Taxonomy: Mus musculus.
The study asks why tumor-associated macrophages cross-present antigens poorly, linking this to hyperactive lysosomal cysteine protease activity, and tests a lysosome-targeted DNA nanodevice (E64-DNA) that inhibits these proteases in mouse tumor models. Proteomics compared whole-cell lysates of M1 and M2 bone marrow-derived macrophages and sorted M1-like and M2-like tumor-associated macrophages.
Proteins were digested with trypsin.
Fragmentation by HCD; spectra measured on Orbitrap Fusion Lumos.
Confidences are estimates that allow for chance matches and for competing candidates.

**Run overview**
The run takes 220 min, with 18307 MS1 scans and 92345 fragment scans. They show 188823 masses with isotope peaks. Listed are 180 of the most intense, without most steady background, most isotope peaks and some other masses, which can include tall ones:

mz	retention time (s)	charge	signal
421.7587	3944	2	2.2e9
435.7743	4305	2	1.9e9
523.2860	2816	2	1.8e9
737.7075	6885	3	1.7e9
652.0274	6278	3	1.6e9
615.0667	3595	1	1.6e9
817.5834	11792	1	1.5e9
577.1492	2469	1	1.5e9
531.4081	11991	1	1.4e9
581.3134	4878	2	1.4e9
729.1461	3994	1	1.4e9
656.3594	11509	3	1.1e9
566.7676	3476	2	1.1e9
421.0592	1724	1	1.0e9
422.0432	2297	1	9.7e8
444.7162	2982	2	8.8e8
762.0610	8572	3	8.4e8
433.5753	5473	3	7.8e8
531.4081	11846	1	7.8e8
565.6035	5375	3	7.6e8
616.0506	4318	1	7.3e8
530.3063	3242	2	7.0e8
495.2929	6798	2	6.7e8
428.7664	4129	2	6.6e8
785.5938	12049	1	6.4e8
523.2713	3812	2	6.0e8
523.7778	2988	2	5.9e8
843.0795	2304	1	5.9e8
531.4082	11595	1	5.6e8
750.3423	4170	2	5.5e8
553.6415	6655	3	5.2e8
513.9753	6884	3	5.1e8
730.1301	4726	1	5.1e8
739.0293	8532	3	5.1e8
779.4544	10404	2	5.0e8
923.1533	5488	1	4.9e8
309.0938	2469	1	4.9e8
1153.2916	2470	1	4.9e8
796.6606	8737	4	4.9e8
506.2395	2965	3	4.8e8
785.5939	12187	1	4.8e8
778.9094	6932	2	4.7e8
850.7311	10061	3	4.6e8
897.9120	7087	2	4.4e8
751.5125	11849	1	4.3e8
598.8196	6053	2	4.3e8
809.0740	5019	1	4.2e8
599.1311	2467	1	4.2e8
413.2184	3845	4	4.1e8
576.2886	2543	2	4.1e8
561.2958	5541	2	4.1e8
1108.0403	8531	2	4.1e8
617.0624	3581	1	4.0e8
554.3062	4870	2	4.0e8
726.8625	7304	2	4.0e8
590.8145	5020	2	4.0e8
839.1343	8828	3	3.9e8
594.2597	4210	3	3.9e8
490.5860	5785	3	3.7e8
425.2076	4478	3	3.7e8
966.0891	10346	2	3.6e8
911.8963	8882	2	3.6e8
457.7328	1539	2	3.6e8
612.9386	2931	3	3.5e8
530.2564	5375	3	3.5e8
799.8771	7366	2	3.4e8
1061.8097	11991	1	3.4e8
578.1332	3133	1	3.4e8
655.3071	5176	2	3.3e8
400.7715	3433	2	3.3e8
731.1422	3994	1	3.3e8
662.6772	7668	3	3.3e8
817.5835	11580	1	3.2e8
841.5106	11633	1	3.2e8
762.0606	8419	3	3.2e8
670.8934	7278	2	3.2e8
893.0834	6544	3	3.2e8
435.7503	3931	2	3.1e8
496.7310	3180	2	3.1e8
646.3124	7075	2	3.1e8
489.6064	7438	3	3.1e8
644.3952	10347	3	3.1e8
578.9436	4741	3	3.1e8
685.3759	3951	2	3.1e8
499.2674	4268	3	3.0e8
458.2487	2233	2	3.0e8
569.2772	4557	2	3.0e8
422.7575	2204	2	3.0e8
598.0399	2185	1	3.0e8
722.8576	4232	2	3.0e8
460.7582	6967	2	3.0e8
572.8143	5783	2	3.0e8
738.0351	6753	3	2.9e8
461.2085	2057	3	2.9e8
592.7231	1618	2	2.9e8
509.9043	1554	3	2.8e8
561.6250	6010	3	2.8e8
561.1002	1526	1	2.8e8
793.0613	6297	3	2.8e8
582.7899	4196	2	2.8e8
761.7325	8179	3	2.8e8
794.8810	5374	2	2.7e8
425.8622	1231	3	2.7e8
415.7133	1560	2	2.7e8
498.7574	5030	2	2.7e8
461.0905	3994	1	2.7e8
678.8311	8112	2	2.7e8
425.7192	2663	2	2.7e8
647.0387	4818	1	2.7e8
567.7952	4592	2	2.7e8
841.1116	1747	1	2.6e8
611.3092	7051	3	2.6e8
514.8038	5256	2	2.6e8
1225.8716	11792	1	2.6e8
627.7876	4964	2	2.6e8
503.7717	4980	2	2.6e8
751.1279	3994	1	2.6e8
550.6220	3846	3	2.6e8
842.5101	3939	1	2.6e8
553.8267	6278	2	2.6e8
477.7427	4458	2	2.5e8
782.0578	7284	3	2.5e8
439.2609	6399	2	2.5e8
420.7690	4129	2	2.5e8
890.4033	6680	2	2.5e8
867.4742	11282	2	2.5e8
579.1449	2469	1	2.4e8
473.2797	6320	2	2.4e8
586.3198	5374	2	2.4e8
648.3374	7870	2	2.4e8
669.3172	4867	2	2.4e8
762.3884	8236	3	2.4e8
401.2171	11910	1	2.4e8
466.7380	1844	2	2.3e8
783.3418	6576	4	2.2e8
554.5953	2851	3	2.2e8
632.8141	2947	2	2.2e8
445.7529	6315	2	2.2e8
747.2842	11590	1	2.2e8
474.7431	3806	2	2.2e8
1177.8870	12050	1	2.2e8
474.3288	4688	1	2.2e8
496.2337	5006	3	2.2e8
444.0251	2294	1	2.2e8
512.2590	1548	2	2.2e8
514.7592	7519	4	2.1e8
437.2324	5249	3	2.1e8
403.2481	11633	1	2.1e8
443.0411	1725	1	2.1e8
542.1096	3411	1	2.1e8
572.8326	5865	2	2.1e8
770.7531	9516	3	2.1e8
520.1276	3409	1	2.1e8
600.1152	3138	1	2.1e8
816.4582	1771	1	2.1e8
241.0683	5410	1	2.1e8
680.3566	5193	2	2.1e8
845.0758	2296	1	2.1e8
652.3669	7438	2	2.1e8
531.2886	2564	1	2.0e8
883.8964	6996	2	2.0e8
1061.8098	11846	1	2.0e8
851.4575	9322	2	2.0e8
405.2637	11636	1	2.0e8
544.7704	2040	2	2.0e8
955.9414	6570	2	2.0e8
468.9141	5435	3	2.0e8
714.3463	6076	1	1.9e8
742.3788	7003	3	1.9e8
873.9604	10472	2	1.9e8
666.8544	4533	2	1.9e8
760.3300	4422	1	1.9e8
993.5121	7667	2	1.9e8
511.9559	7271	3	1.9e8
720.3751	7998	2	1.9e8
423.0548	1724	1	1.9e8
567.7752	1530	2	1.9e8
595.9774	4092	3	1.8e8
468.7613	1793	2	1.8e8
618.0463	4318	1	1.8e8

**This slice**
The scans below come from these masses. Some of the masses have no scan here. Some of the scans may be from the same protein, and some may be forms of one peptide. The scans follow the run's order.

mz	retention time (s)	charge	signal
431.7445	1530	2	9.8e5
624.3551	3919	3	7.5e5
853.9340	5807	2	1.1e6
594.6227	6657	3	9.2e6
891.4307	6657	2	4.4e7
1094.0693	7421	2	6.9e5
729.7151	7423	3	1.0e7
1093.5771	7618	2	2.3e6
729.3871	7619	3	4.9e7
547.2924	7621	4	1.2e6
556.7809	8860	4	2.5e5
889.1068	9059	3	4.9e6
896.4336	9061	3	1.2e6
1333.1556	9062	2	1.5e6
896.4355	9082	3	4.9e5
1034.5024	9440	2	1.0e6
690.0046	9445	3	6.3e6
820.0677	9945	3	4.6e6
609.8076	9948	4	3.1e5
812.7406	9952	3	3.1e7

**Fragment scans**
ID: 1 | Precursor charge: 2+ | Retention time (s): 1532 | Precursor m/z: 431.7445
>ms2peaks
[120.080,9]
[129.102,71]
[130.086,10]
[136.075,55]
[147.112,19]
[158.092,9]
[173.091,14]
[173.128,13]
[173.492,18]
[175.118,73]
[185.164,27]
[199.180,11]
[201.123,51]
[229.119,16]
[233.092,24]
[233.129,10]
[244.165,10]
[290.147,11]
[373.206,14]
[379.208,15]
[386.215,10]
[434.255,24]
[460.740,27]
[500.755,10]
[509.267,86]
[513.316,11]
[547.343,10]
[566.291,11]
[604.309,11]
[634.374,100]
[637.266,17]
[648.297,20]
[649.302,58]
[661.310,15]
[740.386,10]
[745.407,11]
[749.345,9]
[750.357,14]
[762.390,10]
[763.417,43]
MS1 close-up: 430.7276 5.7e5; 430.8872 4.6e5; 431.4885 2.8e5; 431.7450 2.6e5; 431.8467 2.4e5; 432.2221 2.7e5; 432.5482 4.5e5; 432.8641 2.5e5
What each peak is:
158.09 y1-NH3+
175.12 y1+
201.12 a2+
229.12 b2+
373.21 y6-H2O++
434.26 y3+
547.34 y4+
634.37 y5+
745.41 y6-H2O+
763.42 y6+
Sequences that fit: {"VESIMKR": "99%"}

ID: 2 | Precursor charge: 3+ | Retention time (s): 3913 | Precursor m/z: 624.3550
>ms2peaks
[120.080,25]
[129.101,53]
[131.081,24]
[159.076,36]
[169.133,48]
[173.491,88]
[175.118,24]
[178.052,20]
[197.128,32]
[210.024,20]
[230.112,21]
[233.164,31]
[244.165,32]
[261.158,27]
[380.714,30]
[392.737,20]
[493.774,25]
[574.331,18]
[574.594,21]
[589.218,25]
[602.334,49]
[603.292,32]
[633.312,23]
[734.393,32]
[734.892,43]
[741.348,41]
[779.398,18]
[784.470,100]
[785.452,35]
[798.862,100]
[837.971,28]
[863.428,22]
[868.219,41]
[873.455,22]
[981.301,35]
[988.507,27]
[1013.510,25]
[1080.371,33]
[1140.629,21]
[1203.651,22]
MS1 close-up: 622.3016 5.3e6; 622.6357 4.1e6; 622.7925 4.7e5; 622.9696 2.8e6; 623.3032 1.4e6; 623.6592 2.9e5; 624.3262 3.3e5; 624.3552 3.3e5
What each peak is:
169.13 a2+
175.12 y1+
197.13 b2+
392.74 y7++
574.33 y5+
602.33 y11++
784.47 y7+
837.97 y15++
1203.65 y11+
Sequences that fit: {"PVTEKLPANHPLLTGQR": "80%"}

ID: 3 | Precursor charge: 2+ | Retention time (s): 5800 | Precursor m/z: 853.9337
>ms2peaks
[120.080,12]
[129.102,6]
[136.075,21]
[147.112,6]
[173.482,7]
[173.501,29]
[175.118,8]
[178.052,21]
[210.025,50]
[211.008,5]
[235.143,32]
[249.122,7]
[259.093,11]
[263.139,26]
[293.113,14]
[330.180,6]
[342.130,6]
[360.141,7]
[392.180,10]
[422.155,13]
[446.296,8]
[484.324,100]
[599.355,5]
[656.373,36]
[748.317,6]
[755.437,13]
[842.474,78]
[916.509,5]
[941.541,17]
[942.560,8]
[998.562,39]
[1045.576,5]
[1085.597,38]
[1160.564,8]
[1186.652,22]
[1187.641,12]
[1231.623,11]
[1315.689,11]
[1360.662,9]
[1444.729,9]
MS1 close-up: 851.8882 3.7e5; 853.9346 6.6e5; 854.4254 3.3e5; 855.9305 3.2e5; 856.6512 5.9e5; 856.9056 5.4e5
What each peak is:
136.08 imm Y
175.12 y1+
235.14 a2+
259.09 internal-EE
263.14 b2+
293.11 internal-YE
342.13 internal-EET-H2O
360.14 internal-EET
392.18 b3+
422.16 internal-YEE
484.32 y4+
599.36 y5+
656.37 y6+
748.32 b7-H2O+
755.44 y7+
842.47 y8+
941.54 y9+
998.56 y10+
1085.60 y11+
1186.65 y12+
1315.69 y13+
1444.73 y14+
Sequences that fit: {"VYEETSGVSVGDPVLR": "99%"}

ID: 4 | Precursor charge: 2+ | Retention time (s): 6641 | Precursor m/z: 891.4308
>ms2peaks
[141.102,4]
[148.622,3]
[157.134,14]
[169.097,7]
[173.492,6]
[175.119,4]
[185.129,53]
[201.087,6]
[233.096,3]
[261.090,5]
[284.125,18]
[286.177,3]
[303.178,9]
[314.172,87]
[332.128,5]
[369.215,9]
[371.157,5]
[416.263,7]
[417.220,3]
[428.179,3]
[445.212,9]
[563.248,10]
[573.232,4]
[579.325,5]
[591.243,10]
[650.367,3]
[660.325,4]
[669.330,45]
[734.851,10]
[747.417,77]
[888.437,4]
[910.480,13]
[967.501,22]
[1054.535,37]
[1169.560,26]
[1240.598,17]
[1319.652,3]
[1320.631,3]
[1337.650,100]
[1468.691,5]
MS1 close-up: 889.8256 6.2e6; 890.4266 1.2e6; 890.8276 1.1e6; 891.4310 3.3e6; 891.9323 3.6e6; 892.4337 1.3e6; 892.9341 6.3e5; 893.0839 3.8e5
What each peak is:
141.10 internal-PA-CO
157.13 a2+
169.10 internal-PA
175.12 y1+
185.13 b2+
201.09 internal-AE
233.10 internal-EM-CO
261.09 internal-EM
284.13 internal-PAD
286.18 a3+
303.18 y3+
314.17 b3+
332.13 internal-AEM
371.16 internal-PADS
416.26 y4+
417.22 a4+
428.18 internal-PADSG
445.21 b4+
579.33 y5+
591.24 internal-PADSGY
650.37 y6+
660.33 y13-H2O++
669.33 y13++
734.85 y14++
747.42 y7+
910.48 y8+
967.50 y9+
1054.54 y10+
1169.56 y11+
1240.60 y12+
1319.65 y13-H2O+
1320.63 y13-NH3+
1337.65 y13+
1468.69 y14+
Sequences that fit: {"LAEMPADSGYPAYLGAR": "99%"}

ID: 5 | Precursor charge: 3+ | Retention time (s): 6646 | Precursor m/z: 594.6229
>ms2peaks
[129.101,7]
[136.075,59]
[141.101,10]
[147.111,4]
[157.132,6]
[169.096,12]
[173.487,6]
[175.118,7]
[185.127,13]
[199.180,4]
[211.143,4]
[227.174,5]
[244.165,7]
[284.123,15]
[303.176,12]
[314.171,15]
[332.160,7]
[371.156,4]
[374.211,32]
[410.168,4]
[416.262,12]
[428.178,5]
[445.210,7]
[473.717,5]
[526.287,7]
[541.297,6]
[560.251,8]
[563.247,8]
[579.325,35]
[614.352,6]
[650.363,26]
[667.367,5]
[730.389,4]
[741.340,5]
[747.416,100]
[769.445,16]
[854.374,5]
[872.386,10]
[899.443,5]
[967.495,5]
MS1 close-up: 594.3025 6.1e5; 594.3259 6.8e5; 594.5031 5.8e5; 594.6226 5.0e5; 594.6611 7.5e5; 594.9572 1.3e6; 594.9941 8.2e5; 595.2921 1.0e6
Same neutral mass as scan 4, in a different charge state and at about the same time. The peaks in common include scan 4's b4+, y1+, y3+, y4+, y5+, y6+, y7+ and y9+.
What each peak is:
136.08 imm Y
141.10 internal-PA-CO
157.13 a2+
169.10 internal-PA
175.12 y1+
185.13 b2+
284.12 internal-PAD
303.18 y3+
314.17 b3+
332.16 internal-YPA
371.16 internal-PADS
374.21 y7++
416.26 y4+
428.18 internal-PADSG
445.21 b4+
579.33 y5+
650.36 y6+
730.39 y7-NH3+
747.42 y7+
854.37 b9-H2O+
872.39 b9+
967.50 y9+
Sequences that fit: {"LAEMPADSGYPAYLGAR": "99%"}

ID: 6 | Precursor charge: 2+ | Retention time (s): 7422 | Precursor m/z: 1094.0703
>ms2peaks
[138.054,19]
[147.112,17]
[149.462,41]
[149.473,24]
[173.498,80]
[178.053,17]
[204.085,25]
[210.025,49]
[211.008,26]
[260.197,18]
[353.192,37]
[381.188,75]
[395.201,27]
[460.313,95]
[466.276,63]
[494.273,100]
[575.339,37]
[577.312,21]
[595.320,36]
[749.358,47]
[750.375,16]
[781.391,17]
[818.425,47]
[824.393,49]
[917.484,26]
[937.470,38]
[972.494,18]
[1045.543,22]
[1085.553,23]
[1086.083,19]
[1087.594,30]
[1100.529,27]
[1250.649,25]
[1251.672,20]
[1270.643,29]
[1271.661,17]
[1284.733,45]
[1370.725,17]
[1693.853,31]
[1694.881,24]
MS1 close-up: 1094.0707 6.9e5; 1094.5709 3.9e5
What each peak is:
147.11 y1+
260.20 y2+
353.19 a4+
381.19 b4+
395.20 internal-GSHI
460.31 y4+
466.28 a5+
494.27 b5+
575.34 y5+
577.31 b6-H2O+
595.32 b6+
818.43 y7+
824.39 b9+
917.48 y8+
937.47 b10+
972.49 y18++
1085.55 precursor-NH3++
1087.59 y10+
1100.53 b11+
1250.65 y11+
1270.64 b13+
1693.85 y16+
Sequences that fit: {"VGSHITGGDIYGIVNEN(+0.98)SLIK": "98%"}

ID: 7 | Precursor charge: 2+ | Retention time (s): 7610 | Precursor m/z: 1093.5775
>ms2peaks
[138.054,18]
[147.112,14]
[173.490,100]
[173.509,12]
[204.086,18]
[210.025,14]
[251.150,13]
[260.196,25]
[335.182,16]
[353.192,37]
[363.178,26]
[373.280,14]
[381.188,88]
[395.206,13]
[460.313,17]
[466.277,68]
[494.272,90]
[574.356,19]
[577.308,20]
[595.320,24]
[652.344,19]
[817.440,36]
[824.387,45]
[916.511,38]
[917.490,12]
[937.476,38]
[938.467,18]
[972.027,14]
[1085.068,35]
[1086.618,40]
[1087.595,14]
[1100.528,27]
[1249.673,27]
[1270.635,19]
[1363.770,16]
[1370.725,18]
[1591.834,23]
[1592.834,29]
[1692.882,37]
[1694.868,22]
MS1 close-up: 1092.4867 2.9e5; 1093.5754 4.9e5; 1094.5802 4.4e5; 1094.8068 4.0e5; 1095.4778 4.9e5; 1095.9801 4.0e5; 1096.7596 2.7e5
Against scan 6, this peptide measures about 0.99 Da lighter. Shared peaks include that scan's b6+, b9+, b10+, b11+, b13+, y1+, y2+ and y4+. Moved by the same mass: scan 6's y5+ to 574.36, y7+ to 817.44, y8+ to 916.51, y10+ to 1086.62, y11+ to 1249.67.
What each peak is:
147.11 y1+
251.15 internal-HI
260.20 y2+
353.19 a4+
363.18 b4-H2O+
373.28 y3+
381.19 b4+
395.21 internal-GSHI
460.31 y4+
466.28 a5+
494.27 b5+
574.36 y5+
577.31 b6-H2O+
595.32 b6+
652.34 b7+
817.44 y7+
824.39 b9+
916.51 y8+
937.48 b10+
972.03 y18++
1085.07 precursor-NH3++
1086.62 y10+
1100.53 b11+
1249.67 y11+
1270.64 b13+
1591.83 y15+
1592.83 y15+ iso1
1692.88 y16+
Sequences that fit: {"VGSHITGGDIYGIVNENSLIK": "99%"}

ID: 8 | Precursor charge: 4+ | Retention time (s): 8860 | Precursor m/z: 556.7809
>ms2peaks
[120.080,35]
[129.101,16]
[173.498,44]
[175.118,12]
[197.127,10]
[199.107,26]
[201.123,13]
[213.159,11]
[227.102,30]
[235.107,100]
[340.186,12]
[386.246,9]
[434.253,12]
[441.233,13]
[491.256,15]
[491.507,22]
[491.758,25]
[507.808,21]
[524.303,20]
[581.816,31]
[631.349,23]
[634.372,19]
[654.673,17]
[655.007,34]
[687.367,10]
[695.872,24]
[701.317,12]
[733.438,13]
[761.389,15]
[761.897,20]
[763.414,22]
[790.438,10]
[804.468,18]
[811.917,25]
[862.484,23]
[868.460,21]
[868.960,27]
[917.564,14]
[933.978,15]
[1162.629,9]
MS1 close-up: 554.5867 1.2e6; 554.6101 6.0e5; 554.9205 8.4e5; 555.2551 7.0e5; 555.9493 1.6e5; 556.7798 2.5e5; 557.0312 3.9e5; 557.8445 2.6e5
Compared with scan 1, the neutral mass is about 1361.62 Da heavier. Shared peaks include that scan's y1+, y3+, y5+ and y6+.
What each peak is:
120.08 imm F
175.12 y1+
199.11 internal-PE-CO
201.12 internal-SI
227.10 internal-PE
235.11 a2+
340.19 internal-PEL
434.25 y3+
441.23 internal-PELT
491.26 y17++++
491.51 y17++++ iso1
491.76 y17++++ iso2
524.30 y9++
581.82 y10++
631.35 y11++
634.37 y5+
654.67 y17+++
655.01 y17+++ iso1
687.37 y12-NH3++
695.87 y12++
701.32 internal-PELTME
761.39 y13++
761.90 y13++ iso1
763.41 y6+
811.92 y14++
862.48 y7+
868.46 y15++
868.96 y15++ iso1
1162.63 y10+
Sequences that fit: {"DFPELTMEVDGKVESIMKR": "99%"}

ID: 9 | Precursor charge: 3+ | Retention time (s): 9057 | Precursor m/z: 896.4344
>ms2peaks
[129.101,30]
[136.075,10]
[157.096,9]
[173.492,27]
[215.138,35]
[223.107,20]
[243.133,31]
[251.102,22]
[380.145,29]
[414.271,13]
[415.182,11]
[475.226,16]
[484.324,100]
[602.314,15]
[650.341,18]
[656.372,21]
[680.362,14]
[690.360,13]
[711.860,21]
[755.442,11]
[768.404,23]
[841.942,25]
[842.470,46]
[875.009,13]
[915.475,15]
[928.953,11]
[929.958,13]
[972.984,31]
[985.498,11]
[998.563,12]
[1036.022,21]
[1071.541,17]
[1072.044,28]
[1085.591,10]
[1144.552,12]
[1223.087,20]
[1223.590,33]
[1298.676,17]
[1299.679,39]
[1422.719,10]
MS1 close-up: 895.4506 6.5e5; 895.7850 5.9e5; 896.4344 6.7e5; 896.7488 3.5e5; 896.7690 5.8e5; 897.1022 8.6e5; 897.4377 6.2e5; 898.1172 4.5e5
Against scan 3, this peptide measures about 980.43 Da heavier. The peaks in common include scan 3's y4+, y6+, y7+, y8+, y10+ and y11+.
What each peak is:
129.10 internal-GV-CO
136.08 imm Y
157.10 internal-GV
215.14 a2+
243.13 b2+
415.18 b4+
484.32 y4+
656.37 y6+
755.44 y7+
842.47 y8+
928.95 y17++
985.50 y18++
998.56 y10+
1036.02 y19++
1071.54 y20++
1072.04 y20++ iso1
1085.59 y11+
1223.09 y23++
1223.59 y23++ iso1
1298.68 y13-NH3+
Sequences that fit: {"LEGDMATIQVYEETSGVSVGDPVLR with a sodium ion in place of a proton (+21.982 Da) (unlocalised)": "90%"}

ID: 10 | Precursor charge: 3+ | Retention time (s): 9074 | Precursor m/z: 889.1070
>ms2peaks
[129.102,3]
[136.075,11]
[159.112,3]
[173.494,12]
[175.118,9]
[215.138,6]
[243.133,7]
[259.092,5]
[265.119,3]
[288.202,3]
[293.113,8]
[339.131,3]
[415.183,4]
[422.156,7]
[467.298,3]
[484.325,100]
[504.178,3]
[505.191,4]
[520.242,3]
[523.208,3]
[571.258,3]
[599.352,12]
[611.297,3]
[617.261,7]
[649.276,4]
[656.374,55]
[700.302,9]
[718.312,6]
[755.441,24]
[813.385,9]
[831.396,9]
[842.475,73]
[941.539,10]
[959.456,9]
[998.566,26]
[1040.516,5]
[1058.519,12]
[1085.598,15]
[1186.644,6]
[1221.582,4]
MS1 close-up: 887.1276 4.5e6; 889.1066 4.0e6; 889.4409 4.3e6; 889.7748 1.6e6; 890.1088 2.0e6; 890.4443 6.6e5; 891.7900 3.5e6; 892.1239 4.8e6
Relative to scan 9, the neutral mass is about 21.98 Da lighter. The peaks in common include scan 9's b2+, b4+, y4+, y6+, y7+, y8+, y10+ and y11+.
What each peak is:
136.08 imm Y
175.12 y1+
215.14 a2+
243.13 b2+
259.09 internal-EE
265.12 internal-YE-CO
288.20 y2+
293.11 internal-YE
415.18 b4+
422.16 internal-YEE
467.30 y4-NH3+
484.33 y4+
520.24 internal-QVYE
523.21 internal-YEET
599.35 y5+
617.26 b6+
656.37 y6+
700.30 b7-H2O+
718.31 b7+
755.44 y7+
813.39 b8-H2O+
831.40 b8+
842.48 y8+
941.54 y9+
959.46 b9+
998.57 y10+
1040.52 b10-H2O+
1058.52 b10+
1085.60 y11+
1186.64 y12+
1221.58 b11+
Sequences that fit: {"LEGDMATIQVYEETSGVSVGDPVLR": "99%"}

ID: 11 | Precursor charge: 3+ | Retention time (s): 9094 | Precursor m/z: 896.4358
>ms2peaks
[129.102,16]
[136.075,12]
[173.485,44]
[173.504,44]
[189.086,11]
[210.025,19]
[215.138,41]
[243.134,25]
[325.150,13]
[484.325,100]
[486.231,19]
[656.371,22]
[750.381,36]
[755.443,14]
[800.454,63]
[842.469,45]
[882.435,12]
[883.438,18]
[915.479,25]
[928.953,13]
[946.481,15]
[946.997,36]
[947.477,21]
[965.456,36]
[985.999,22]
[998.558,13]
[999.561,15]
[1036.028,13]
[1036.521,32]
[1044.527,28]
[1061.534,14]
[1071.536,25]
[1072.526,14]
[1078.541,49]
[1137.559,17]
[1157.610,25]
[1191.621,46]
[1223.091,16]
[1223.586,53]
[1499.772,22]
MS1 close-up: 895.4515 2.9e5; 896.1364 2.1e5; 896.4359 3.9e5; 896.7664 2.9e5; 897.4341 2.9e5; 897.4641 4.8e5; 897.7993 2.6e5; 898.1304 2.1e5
What each peak is:
136.08 imm Y
215.14 a2+
243.13 b2+
484.33 y4+
656.37 y6+
755.44 y7+
842.47 y8+
928.95 y17++
998.56 y10+
999.56 y10+ iso1
1036.03 y19++
1036.52 y19++ iso1
1071.54 y20++
1223.09 y23++
Sequences that fit: {"LEGDMATIQVYEETSGVSVGDPVLR with a sodium ion in place of a proton (+21.982 Da) (unlocalised)": "40%"}

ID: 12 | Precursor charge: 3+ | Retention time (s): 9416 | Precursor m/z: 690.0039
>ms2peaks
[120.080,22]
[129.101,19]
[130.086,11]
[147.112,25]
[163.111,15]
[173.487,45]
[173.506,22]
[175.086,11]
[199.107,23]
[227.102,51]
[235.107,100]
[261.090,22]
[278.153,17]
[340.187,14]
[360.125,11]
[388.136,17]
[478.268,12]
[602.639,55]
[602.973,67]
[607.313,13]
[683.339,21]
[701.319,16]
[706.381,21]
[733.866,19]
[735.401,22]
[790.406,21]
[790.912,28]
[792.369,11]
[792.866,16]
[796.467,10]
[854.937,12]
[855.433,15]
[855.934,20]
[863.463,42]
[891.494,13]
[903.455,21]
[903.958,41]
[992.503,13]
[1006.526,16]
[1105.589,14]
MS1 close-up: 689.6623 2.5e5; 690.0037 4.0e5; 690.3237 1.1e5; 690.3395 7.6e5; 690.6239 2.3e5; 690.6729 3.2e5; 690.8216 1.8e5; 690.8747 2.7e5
Compared with scan 8, the neutral mass is about 156.10 Da lighter. Shifted by that mass: scan 8's y3+ to 278.15 (y2+ here), y5+ to 478.27 (y4+ here), y6+ to 607.31 (y5+ here), y7+ to 706.38 (y6+ here), y10+ to 1006.53 (y9+ here).
What each peak is:
120.08 imm F
129.10 y1-H2O+
130.09 y1-NH3+
147.11 y1+
235.11 a2+
278.15 y2+
340.19 internal-PEL
478.27 y4+
602.64 y16+++
602.97 y16+++ iso1
607.31 y5+
683.34 y12++
701.32 internal-PELTME
706.38 y6+
733.87 y13++
790.41 y14++
790.91 y14++ iso1
854.94 y15++
855.43 y15++ iso1
855.93 y15++ iso2
891.49 y8+
903.46 y16++
903.96 y16++ iso1
1006.53 y9+
1105.59 y10+
Sequences that fit: {"DFPELTMEVDGKVESIMK": "99%"}

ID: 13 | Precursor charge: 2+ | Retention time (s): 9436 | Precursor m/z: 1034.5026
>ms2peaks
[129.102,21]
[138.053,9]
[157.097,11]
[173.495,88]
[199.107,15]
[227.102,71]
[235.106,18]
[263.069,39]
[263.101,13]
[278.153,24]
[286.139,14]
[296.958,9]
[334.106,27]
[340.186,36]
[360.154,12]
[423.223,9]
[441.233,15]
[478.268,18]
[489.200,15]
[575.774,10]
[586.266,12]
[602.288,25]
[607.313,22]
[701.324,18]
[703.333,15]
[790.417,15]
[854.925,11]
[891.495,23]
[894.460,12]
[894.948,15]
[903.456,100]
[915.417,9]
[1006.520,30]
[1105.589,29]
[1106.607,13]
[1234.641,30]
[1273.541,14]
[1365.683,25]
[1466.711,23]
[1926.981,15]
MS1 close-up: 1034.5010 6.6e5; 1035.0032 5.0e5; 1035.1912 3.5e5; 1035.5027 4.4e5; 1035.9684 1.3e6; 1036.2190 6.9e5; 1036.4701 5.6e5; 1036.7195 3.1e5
The same neutral mass as scan 12, at another charge and at about the same time. Shared peaks include scan 12's y4+, y5+, y8+, y9+, y10+, y14++, y15++ and y16++.
What each peak is:
129.10 y1-H2O+
199.11 internal-PE-CO
227.10 internal-PE
235.11 a2+
263.10 b2+
278.15 y2+
340.19 internal-PEL
360.15 b3+
441.23 internal-PELT
478.27 y4+
489.20 b4+
602.29 b5+
607.31 y5+
703.33 b6+
790.42 y14++
854.93 y15++
891.50 y8+
894.46 y16-H2O++
894.95 y16-NH3++
903.46 y16++
1006.52 y9+
1105.59 y10+
1234.64 y11+
1365.68 y12+
1466.71 y13+
Sequences that fit: {"DFPELTMEVDGKVESIMK": "99%"}

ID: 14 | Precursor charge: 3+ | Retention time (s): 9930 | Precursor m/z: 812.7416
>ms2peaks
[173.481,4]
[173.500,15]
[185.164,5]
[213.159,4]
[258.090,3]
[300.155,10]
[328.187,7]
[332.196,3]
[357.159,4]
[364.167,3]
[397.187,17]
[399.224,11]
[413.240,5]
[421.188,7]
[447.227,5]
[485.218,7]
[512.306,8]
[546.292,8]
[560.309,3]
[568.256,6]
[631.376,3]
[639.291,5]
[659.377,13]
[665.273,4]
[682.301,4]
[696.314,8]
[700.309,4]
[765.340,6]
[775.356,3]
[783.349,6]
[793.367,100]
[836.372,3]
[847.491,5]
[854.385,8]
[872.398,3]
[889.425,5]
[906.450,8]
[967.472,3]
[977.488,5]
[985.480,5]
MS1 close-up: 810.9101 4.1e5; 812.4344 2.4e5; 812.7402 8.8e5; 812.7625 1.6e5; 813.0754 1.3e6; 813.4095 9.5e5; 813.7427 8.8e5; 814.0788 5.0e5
What each peak is:
185.16 a2+
213.16 b2+
258.09 internal-PC(+57.02)
300.16 internal-LDA
328.19 b3+
332.20 internal-ALF
357.16 internal-PC(+57.02)V
364.17 y3+
397.19 y8++
399.22 b4+
413.24 internal-LDAL
421.19 y4+
447.23 internal-DALF
485.22 internal-PC(+57.02)VQ
512.31 b5+
568.26 y5+
639.29 y6+
659.38 b6+
696.31 y7+
793.37 y8+
889.43 y18++
906.45 y9+
977.49 y10+
Sequences that fit: {"VLDALFPC(+57.02)VQGGTTAIPGAFGC(+57.02)GK": "99%"}

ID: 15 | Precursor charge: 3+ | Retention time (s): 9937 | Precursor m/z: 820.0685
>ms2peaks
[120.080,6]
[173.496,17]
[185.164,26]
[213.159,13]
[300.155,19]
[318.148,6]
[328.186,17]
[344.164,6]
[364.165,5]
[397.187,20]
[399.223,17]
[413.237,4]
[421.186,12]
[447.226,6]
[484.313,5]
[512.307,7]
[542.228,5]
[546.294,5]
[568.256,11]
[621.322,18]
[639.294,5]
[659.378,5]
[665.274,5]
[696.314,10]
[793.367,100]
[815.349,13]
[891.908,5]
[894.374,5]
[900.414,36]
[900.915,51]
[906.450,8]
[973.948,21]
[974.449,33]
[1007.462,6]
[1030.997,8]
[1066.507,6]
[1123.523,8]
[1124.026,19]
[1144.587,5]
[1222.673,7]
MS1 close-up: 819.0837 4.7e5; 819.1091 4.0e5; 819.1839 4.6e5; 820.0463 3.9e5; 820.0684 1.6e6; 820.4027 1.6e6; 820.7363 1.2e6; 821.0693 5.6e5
What each peak is: none
Sequences that fit: none found

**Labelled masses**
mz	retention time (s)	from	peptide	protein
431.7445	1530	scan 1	VESIMKR	Atp6v1a
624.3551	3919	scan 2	PVTEKLPANHPLLTGQR (uncertain)	Atp6v1a, if the peptide is right
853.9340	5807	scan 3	VYEETSGVSVGDPVLR	Atp6v1a
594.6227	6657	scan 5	LAEMPADSGYPAYLGAR	Atp6v1a
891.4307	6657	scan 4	LAEMPADSGYPAYLGAR	Atp6v1a
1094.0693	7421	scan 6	VGSHITGGDIYGIVNEN(+0.98)SLIK	Atp6v1a
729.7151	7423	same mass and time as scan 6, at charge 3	VGSHITGGDIYGIVNEN(+0.98)SLIK	Atp6v1a
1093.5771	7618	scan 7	VGSHITGGDIYGIVNENSLIK	Atp6v1a
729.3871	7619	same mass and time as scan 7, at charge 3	VGSHITGGDIYGIVNENSLIK	Atp6v1a
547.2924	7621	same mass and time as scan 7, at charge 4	VGSHITGGDIYGIVNENSLIK	Atp6v1a
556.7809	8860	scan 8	DFPELTMEVDGKVESIMKR	Atp6v1a
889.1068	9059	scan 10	LEGDMATIQVYEETSGVSVGDPVLR	Atp6v1a
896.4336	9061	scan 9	LEGDMATIQVYEETSGVSVGDPVLR and a sodium ion in place of a proton (+21.982 Da), position not fixed by the fragments	Atp6v1a
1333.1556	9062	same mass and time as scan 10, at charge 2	LEGDMATIQVYEETSGVSVGDPVLR	Atp6v1a
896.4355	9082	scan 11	LEGDMATIQVYEETSGVSVGDPVLR + a sodium ion in place of a proton (+21.982 Da) (site open) (only a guess)	Atp6v1a, if the peptide is right
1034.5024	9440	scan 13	DFPELTMEVDGKVESIMK	Atp6v1a
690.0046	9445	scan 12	DFPELTMEVDGKVESIMK	Atp6v1a
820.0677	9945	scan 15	unassigned	-
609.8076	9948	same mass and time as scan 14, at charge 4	VLDALFPC(+57.02)VQGGTTAIPGAFGC(+57.02)GK	Atp6v1a
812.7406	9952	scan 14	VLDALFPC(+57.02)VQGGTTAIPGAFGC(+57.02)GK	Atp6v1a

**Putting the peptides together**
- Scans 1, 3, 4, 5, 6, 7, 8, 9, 10, 12, 13 and 14: 8 peptides of V-type proton ATPase catalytic subunit A (Atp6v1a, P50516). These scans cover residues 57-81, 143-163, 233-256, 290-308 and 365-381 of its 617 residues. Scans 2 and 11 may belong here too.